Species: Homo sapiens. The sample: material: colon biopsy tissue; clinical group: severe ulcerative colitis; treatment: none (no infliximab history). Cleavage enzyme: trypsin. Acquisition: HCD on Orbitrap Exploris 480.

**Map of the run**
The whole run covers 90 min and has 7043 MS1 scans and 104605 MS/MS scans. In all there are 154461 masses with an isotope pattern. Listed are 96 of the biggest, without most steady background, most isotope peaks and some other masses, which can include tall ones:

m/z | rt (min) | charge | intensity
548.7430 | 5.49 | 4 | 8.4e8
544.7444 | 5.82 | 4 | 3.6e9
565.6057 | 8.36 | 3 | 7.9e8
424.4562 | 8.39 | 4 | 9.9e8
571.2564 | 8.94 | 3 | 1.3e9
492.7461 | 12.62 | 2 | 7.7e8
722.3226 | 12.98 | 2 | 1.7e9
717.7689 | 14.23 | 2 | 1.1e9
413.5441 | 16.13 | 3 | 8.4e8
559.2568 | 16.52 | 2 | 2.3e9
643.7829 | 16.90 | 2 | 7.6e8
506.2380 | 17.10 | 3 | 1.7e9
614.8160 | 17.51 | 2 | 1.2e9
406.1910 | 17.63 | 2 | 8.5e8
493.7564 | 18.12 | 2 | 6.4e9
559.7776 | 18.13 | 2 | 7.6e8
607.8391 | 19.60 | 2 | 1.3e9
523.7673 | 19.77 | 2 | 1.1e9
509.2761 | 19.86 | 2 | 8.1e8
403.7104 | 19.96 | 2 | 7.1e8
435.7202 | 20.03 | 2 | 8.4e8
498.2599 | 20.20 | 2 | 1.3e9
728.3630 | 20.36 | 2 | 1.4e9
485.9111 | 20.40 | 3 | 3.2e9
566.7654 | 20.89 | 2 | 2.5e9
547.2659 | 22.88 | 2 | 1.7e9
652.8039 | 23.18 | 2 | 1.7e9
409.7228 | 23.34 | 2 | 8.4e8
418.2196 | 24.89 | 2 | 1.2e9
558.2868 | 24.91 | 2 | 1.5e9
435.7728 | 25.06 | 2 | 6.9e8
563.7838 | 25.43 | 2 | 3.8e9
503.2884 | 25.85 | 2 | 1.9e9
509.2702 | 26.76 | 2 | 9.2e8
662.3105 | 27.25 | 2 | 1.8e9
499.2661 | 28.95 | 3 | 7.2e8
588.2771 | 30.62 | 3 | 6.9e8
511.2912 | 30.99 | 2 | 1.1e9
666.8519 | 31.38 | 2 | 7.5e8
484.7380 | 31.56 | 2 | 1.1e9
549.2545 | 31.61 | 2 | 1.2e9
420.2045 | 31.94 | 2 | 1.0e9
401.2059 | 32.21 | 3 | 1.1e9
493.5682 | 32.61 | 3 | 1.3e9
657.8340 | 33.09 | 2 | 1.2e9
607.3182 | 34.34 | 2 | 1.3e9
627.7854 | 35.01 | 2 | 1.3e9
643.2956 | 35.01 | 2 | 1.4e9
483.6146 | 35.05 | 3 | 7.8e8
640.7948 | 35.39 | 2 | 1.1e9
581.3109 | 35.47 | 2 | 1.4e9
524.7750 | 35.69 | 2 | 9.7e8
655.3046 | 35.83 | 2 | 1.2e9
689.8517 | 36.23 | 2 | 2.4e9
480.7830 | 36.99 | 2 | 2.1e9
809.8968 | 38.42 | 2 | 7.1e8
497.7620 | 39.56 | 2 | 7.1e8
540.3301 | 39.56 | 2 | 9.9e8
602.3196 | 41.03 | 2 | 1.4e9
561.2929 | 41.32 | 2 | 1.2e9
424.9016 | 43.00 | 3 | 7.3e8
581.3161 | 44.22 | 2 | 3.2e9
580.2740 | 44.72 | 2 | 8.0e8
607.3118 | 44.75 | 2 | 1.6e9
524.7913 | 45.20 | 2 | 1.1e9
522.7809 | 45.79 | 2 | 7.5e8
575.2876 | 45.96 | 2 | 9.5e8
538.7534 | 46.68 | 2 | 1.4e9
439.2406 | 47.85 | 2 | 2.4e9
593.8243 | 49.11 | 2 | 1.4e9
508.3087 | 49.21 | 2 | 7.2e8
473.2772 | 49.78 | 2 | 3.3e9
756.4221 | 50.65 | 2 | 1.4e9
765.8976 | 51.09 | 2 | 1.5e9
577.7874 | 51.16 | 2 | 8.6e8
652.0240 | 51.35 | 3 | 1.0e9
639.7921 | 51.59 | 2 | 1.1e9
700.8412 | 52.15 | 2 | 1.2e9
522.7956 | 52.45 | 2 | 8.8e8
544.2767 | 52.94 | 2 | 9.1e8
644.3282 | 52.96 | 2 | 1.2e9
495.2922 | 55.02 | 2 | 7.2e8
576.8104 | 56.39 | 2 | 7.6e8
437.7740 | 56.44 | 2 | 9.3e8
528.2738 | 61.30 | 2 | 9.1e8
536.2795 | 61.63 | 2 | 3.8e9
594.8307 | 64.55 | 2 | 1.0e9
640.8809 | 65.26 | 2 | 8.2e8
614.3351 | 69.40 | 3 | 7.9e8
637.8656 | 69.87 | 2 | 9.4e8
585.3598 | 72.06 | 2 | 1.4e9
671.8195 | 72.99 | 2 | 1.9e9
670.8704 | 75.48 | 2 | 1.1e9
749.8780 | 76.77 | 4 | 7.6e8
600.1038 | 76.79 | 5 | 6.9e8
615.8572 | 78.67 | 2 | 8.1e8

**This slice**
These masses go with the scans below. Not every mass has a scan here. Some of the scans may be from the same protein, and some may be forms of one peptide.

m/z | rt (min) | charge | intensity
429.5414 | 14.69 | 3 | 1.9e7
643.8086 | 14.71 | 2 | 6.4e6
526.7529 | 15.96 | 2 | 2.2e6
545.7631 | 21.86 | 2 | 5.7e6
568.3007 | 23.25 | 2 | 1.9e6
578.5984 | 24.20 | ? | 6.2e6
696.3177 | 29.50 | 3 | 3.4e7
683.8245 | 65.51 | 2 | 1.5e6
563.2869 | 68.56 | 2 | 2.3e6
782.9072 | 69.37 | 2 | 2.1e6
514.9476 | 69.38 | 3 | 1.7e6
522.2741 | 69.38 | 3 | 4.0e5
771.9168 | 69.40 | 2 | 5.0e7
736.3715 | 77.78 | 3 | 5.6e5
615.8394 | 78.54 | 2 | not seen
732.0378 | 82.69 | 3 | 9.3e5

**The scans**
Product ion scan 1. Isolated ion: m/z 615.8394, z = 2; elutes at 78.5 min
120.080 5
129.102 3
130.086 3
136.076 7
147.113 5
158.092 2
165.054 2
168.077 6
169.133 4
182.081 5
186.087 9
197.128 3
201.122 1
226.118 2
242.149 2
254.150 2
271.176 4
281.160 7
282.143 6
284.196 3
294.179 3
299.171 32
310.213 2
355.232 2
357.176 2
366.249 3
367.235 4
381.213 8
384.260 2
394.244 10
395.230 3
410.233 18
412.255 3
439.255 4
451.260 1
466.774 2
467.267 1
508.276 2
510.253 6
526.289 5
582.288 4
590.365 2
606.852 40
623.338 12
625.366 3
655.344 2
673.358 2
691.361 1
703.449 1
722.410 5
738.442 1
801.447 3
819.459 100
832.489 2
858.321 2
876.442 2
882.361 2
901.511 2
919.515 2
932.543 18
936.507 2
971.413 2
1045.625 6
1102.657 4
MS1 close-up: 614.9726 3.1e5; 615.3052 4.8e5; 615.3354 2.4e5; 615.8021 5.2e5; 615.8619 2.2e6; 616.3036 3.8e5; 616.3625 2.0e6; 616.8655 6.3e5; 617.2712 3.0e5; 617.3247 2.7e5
Top hit: LGLAPQIQDLY
P(correct): 0.60
Peak annotations: 136.08 (Y immonium), 182.08 (y(1)), 284.20 (b(3)), 936.51 (b(9)), 355.23 (b(4)), 876.44 (y(7))

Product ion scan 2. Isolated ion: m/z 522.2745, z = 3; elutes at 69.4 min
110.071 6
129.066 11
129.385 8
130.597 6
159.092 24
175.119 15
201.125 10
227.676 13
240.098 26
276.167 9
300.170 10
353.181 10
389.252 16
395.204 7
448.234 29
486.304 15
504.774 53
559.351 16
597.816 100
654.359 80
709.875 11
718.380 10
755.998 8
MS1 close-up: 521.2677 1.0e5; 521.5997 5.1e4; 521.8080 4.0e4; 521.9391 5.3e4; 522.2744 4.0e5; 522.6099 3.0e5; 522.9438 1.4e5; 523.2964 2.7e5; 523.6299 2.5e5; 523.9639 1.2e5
Top hit: EQLWLANEGLITR with a sodium ion in place of a proton (+21.982 Da); the site is not settled
P(correct): 0.90
Peak annotations: 597.82 (y(10) 2+), 654.36 (y(11) 2+), 504.77 (y(9) 2+), 448.23 (y(8) 2+), 240.10 (b(2)-H2O), 159.09 (W immonium), 559.35 (y(5)), 389.25 (y(3)), 175.12 (y(1)), 709.88 (y(12)-NH3 2+), 718.38 (y(12) 2+), 353.18 (b(3)-H2O), 300.17 (int LW), 276.17 (y(2))

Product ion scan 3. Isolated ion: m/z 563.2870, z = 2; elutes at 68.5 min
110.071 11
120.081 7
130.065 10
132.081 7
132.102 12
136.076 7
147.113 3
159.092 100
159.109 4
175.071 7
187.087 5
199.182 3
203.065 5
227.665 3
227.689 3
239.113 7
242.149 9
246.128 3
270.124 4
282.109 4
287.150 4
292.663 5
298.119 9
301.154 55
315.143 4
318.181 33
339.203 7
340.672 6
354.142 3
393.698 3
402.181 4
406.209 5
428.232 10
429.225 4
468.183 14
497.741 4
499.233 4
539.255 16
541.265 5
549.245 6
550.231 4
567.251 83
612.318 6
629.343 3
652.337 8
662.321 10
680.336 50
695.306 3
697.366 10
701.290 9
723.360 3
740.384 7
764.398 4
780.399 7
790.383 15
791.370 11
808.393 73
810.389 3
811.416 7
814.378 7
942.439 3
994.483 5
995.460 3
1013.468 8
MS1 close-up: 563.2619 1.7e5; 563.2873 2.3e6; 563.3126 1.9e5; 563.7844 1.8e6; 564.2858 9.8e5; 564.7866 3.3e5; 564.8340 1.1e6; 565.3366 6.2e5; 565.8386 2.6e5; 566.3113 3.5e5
Top hit: HTDNVIQWL
P(correct): 0.99
Peak annotations: 159.09 (W immonium), 567.25 (b(5)), 808.39 (b(7)), 680.34 (b(6)), 318.18 (y(2)), 539.26 (a(5)), 790.38 (b(7)-H2O), 468.18 (b(4)), 132.10 (y(1)), 791.37 (b(7)-NH3), 110.07 (H immonium), 662.32 (b(6)-H2O), 428.23 (y(3)-H2O), 242.15 (int IQ), 652.34 (a(6)), 239.11 (b(2)), 780.40 (a(7)), 549.25 (b(5)-H2O), 340.67 (b(6) 2+), 994.48 (b(8)), 287.15 (int QW-CO), 550.23 (b(5)-NH3), 497.74 (b(8) 2+), 315.14 (int QW), 354.14 (b(3))

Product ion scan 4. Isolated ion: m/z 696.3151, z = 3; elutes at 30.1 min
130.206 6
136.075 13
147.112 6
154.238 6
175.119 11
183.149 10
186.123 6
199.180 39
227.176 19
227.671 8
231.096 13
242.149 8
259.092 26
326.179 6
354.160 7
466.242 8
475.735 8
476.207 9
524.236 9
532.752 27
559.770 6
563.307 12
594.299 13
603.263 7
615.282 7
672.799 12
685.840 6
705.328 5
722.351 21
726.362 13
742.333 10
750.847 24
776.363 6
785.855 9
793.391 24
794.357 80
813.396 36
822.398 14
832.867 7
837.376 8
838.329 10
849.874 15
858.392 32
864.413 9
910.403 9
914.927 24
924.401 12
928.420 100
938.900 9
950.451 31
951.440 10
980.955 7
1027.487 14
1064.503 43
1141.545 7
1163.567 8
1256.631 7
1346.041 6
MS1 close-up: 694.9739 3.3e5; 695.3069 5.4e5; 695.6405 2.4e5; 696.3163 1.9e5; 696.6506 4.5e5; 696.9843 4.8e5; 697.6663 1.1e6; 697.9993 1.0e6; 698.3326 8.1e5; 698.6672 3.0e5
Top hit: EELQSGVDAANSAAQQYQR plus a sodium ion in place of a proton (+21.982 Da), site not determined
P(correct): 0.90
Peak annotations: 794.36 (y(15) 2+), 858.39 (y(16) 2+), 259.09 (b(2)), 914.93 (y(17) 2+), 793.39 (y(6)), 750.85 (y(14) 2+), 722.35 (y(5)), 849.87 (y(16)-NH3 2+), 231.10 (a(2)), 136.08 (Y immonium), 594.30 (y(4)), 672.80 (y(12) 2+), 175.12 (y(1)), 742.33 (y(14)-NH3 2+), 785.86 (y(15)-NH3 2+), 466.24 (y(3)), 354.16 (b(3)-H2O), 559.77 (y(10)-H2O 2+), 776.36 (y(6)-NH3), 705.33 (y(5)-NH3)

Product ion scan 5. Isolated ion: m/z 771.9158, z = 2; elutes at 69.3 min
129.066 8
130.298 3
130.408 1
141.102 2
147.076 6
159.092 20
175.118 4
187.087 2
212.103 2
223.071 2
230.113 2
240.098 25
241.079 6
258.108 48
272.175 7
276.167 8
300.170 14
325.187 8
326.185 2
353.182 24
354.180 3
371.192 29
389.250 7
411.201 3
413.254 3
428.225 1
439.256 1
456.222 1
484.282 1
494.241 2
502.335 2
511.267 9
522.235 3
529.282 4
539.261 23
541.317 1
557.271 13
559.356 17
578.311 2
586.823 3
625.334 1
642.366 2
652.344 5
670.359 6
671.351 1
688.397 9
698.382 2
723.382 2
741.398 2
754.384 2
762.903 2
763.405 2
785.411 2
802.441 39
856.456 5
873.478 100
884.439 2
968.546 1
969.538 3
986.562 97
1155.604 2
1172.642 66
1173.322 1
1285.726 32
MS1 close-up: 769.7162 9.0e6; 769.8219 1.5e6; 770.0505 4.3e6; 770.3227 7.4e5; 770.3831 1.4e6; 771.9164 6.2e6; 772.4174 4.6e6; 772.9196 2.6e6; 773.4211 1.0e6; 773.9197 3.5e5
Relative to scan 2, this peptide measures about 21.98 Da lighter. Recurring here: that scan's y(1), y(2), y(3) and y(5). Moved by the same mass, divided by the ion's charge: scan 2's y(10) 2+ to 586.82.
Top hit: EQLWLANEGLITR
P(correct): 0.99
Peak annotations: 873.48 (y(8)), 986.56 (y(9)), 1172.64 (y(10)), 258.11 (b(2)), 802.44 (y(7)), 1285.73 (y(11)), 371.19 (b(3)), 240.10 (b(2)-H2O), 353.18 (b(3)-H2O), 539.26 (b(4)-H2O), 159.09 (W immonium), 559.36 (y(5)), 300.17 (int LW), 557.27 (b(4)), 688.40 (y(6)), 276.17 (y(2)), 272.18 (int LW-CO), 389.25 (y(3)), 670.36 (b(5)), 241.08 (b(2)-NH3), 652.34 (b(5)-H2O), 856.46 (y(8)-NH3), 175.12 (y(1)), 413.25 (int LWL), 969.54 (y(9)-NH3), 586.82 (y(10) 2+), 502.34 (y(4)), 763.41 (p-NH3 2+), 578.31 (y(10)-NH3 2+), 230.11 (a(2)), 723.38 (b(6)-H2O), 741.40 (b(6)), 785.41 (y(7)-NH3), 968.55 (y(9)-H2O)

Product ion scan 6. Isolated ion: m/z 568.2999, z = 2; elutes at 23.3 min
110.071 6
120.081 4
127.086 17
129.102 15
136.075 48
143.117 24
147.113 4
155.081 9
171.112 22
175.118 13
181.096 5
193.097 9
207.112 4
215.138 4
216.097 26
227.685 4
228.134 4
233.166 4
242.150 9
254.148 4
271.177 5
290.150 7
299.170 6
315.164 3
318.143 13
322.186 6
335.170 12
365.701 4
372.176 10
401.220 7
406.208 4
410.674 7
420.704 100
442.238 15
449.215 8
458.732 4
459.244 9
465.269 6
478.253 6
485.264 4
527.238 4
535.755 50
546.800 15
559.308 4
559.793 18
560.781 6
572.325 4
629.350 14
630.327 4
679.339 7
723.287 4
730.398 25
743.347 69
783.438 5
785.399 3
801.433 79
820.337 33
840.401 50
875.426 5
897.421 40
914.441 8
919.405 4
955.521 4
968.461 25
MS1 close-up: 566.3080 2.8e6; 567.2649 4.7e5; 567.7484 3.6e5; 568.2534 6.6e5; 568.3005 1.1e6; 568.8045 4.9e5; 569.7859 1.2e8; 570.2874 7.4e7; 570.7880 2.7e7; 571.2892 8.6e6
Top hit: YK[Carbamyl]ATGLHFR
P(correct): 0.65
Could also be: [Carbamyl]-YKATGLHFR 0.10
Peak annotations (best match): 801.43 (y(7)), 136.08 (Y immonium), 730.40 (y(6)), 559.79 (p-NH3 2+), 629.35 (y(5)), 318.14 (b(2)-NH3), 175.12 (y(1)), 335.17 (b(2)), 459.24 (y(3)), 401.22 (y(7) 2+), 478.25 (y(8)-NH3 2+), 110.07 (H immonium), 322.19 (y(2)), 406.21 (b(3)), 120.08 (F immonium), 572.33 (y(4)), 365.70 (y(6) 2+)

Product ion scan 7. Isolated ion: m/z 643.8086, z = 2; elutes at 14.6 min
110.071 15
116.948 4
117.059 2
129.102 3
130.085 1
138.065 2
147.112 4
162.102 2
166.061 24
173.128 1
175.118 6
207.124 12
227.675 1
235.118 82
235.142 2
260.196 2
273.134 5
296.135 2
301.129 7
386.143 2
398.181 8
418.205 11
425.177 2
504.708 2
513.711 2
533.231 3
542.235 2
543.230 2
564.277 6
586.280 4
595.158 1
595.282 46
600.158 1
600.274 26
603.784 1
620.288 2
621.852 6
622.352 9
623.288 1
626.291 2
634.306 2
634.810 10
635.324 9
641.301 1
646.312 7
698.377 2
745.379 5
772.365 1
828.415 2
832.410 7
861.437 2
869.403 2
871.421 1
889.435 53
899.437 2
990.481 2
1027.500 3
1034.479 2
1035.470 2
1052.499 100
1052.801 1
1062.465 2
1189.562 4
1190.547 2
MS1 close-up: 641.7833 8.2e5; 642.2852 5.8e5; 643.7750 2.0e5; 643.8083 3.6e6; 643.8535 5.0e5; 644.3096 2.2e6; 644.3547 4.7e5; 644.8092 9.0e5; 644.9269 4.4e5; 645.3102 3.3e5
Top hit: PHYGSVLDNER
P(correct): 0.99
Peak annotations: 1052.50 (y(9)), 235.12 (b(2)), 889.44 (y(8)), 595.28 (y(10) 2+), 110.07 (H immonium), 207.12 (a(2)), 418.21 (y(3)), 398.18 (b(3)), 832.41 (y(7)), 301.13 (int HY), 646.31 (y(5)), 175.12 (y(1)), 745.38 (y(6)), 273.13 (int HY-CO), 586.28 (y(10)-H2O 2+), 1189.56 (y(10)), 533.23 (y(4)), 1035.47 (y(9)-NH3), 1034.48 (y(9)-H2O), 542.24 (b(5)), 623.29 (b(6)-H2O), 871.42 (y(8)-H2O), 641.30 (b(6))

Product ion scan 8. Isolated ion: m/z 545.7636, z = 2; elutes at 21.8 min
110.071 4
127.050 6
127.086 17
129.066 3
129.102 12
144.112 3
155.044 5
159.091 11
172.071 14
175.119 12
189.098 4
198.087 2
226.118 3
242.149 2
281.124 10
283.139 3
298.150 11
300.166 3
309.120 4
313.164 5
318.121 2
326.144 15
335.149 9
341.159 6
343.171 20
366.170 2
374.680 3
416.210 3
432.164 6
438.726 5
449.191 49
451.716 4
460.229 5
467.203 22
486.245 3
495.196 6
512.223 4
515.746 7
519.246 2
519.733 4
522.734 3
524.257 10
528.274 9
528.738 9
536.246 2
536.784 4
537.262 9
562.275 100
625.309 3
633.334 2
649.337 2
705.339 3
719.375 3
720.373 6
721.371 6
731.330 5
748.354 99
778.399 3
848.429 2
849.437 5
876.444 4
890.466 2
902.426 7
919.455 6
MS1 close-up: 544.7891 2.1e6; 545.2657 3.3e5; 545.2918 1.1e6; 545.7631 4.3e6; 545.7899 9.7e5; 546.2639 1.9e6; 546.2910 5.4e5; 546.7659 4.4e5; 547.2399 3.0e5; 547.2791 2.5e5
Top hit: GNK[Carbamyl]WLNC[Carbamidomethyl]R
P(correct): 0.90
Peak annotations: 562.28 (y(4)), 748.35 (y(5)), 449.19 (y(3)), 343.17 (b(3)), 326.14 (b(3)-NH3), 172.07 (b(2)), 175.12 (y(1)), 159.09 (W immonium), 335.15 (y(2)), 902.43 (y(6)-NH3), 919.46 (y(6)), 432.16 (y(3)-NH3), 731.33 (y(5)-NH3), 460.23 (y(6) 2+), 155.04 (b(2)-NH3), 451.72 (y(6)-NH3 2+), 512.22 (b(4)-NH3), 374.68 (y(5) 2+), 625.31 (b(5)-NH3), 318.12 (y(2)-NH3), 366.17 (y(5)-NH3 2+)

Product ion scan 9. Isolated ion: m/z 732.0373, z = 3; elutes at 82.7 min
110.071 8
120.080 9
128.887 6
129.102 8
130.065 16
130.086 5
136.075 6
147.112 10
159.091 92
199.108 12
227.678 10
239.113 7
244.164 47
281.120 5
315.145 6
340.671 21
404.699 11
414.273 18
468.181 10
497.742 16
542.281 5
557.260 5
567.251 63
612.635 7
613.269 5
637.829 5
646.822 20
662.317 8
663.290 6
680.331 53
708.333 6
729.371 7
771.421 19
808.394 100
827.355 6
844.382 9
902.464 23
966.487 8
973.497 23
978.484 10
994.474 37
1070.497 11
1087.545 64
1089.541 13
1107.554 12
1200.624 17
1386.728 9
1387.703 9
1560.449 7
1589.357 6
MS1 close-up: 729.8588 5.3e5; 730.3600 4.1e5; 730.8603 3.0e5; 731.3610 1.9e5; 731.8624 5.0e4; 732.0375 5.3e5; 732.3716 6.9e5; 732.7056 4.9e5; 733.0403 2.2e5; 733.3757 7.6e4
Compared with scan 3, the neutral mass is about 1068.53 Da heavier. Recurring here: that scan's b(2), b(4), b(5), b(6), b(6) 2+, b(7), b(8) and b(8) 2+. Moved by the same mass: that scan's y(1) to 1200.62 (y(11) here).
Top hit: HTDNVIQWLNAMDEIGLPK
P(correct): 0.99
Peak annotations: 808.39 (b(7)), 159.09 (W immonium), 1087.55 (y(10)), 567.25 (b(5)), 680.33 (b(6)), 244.16 (y(2)), 994.47 (b(8)), 973.50 (y(9)), 902.46 (y(8)), 340.67 (b(6) 2+), 646.82 (b(11) 2+), 771.42 (y(7)), 414.27 (y(4)), 1200.62 (y(11)), 497.74 (b(8) 2+), 1089.54 (b(9)-H2O), 1107.55 (b(9)), 404.70 (b(7) 2+), 978.48 (y(17) 2+), 147.11 (y(1)), 468.18 (b(4)), 110.07 (H immonium), 129.10 (y(1)-H2O), 662.32 (b(6)-H2O), 239.11 (b(2)), 315.15 (int QW), 130.09 (y(1)-NH3)

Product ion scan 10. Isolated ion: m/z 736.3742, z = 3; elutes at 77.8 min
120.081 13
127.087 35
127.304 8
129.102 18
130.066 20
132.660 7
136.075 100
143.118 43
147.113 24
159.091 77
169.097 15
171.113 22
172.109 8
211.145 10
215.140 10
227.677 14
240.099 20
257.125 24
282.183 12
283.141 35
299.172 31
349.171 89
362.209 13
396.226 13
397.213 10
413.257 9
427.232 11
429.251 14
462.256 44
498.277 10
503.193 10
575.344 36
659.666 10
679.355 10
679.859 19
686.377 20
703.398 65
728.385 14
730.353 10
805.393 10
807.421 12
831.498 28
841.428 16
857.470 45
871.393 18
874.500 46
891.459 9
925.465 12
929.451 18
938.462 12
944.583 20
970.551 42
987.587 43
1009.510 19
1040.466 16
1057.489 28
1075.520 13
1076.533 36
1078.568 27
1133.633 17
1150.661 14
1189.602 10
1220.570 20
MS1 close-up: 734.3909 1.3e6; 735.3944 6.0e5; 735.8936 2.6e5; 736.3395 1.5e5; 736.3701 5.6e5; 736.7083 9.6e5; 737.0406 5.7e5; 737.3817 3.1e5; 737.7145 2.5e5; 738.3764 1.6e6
Top hit: GLQQQNSDWYLK[Carbamyl]QLLSDK
P(correct): 0.90
Peak annotations: 136.08 (Y immonium), 349.17 (y(3)), 159.09 (W immonium), 703.40 (y(6)), 874.50 (y(7)), 857.47 (y(7)-NH3), 462.26 (y(4)), 143.12 (a(2)), 987.59 (y(8)), 970.55 (y(8)-NH3), 575.34 (y(5)), 299.17 (b(3)), 257.13 (int QQ), 147.11 (y(1)), 171.11 (b(2)), 686.38 (y(6)-NH3), 129.10 (y(1)-H2O), 871.39 (b(8)), 1133.63 (y(9)-NH3), 427.23 (b(4)), 503.19 (int NSDW)

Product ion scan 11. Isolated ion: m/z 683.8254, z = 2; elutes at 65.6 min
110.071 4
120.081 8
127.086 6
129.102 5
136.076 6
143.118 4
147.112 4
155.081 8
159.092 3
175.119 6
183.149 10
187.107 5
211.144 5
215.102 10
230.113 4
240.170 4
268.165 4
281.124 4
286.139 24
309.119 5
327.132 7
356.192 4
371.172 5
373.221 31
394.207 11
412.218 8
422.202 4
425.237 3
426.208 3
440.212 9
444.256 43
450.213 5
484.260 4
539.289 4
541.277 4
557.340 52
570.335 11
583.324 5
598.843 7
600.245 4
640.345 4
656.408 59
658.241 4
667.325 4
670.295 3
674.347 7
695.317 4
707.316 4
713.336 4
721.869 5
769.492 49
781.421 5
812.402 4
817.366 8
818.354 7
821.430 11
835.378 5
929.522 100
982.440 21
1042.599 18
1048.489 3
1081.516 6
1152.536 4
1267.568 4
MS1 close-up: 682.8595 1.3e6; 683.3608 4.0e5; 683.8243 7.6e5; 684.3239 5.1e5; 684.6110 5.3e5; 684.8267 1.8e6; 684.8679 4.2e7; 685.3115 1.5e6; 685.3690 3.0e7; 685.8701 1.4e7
Top hit: VDAVFQQEHFF
P(correct): 0.99
Peak annotations: 286.14 (b(3)), 982.44 (y(7)), 215.10 (b(2)), 817.37 (y(6)-H2O), 120.08 (F immonium), 818.35 (y(6)-NH3), 1081.52 (y(8)), 187.11 (a(2)), 450.21 (y(3)), 835.38 (y(6)), 110.07 (H immonium), 707.32 (y(5)), 1152.54 (y(9)), 1267.57 (y(10))

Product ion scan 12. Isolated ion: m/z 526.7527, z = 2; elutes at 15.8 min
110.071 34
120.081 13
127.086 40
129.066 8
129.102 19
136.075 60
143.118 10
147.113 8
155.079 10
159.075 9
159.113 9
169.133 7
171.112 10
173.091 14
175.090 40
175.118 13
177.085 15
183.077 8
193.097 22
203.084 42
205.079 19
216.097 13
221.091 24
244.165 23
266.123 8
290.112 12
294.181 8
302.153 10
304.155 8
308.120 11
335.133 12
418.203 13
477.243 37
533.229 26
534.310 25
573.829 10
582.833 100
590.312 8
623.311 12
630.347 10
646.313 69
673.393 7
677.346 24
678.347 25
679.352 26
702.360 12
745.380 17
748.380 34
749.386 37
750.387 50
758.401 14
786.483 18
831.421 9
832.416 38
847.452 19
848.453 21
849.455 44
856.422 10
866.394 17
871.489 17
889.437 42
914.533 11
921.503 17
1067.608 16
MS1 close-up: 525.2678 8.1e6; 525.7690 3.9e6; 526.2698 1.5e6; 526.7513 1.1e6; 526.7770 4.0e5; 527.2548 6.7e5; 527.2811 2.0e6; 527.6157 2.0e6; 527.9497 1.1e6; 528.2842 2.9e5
Relative to scan 7, the neutral mass is about 234.11 Da lighter. The peaks in common include that scan's y(1), y(3), y(4), y(5), y(6), y(7) and y(8). Moved by the same mass: scan 7's b(5) to 308.12 (b(3) here).
Top hit: YGSVLDNER
P(correct): 0.99
Peak annotations: 646.31 (y(5)), 136.08 (Y immonium), 889.44 (y(8)), 832.42 (y(7)), 533.23 (y(4)), 221.09 (b(2)), 193.10 (a(2)), 745.38 (y(6)), 418.20 (y(3)), 175.12 (y(1)), 290.11 (b(3)-H2O), 308.12 (b(3))

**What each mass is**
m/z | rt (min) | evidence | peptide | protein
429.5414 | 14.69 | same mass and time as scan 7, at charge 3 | PHYGSVLDNER | IQGAP1
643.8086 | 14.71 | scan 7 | PHYGSVLDNER | IQGAP1
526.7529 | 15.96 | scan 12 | YGSVLDNER | IQGAP1
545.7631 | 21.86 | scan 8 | GNK[Carbamyl]WLNC[Carbamidomethyl]R | MMP8
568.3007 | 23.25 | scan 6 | YK[Carbamyl]ATGLHFR (uncertain) | IQGAP1, if the peptide is right
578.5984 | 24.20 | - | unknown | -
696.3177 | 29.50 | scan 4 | EELQSGVDAANSAAQQYQR with a sodium ion in place of a proton (+21.982 Da) (unlocalised) | IQGAP1
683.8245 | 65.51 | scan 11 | VDAVFQQEHFF | MMP8
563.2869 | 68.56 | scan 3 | HTDNVIQWL | IQGAP1
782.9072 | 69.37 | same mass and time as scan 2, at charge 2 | EQLWLANEGLITR with a sodium ion in place of a proton (+21.982 Da); the site is not settled | IQGAP1
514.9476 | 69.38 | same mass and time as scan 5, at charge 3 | EQLWLANEGLITR | IQGAP1
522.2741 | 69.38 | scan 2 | EQLWLANEGLITR, carrying a sodium ion in place of a proton (+21.982 Da) at an undetermined site | IQGAP1
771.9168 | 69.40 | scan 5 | EQLWLANEGLITR | IQGAP1
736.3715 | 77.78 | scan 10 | GLQQQNSDWYLK[Carbamyl]QLLSDK | IQGAP1
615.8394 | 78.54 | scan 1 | LGLAPQIQDLY (uncertain) | IQGAP1, if the peptide is right
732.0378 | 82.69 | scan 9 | HTDNVIQWLNAMDEIGLPK | IQGAP1

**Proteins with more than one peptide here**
- Scans 2, 3, 4, 5, 7, 9, 10 and 12: 7 peptides of Ras GTPase-activating-like protein IQGAP1 (IQGAP1, P46940). These scans cover residues 15-25, 112-130, 337-354, 369-387 and 739-751 of its 1657 residues. Scans 1 and 6 may belong here too.
- Scans 8 and 11: 2 peptides of Neutrophil collagenase (MMP8, P22894). These scans cover residues 424-434 and 458-465 of its 467 residues.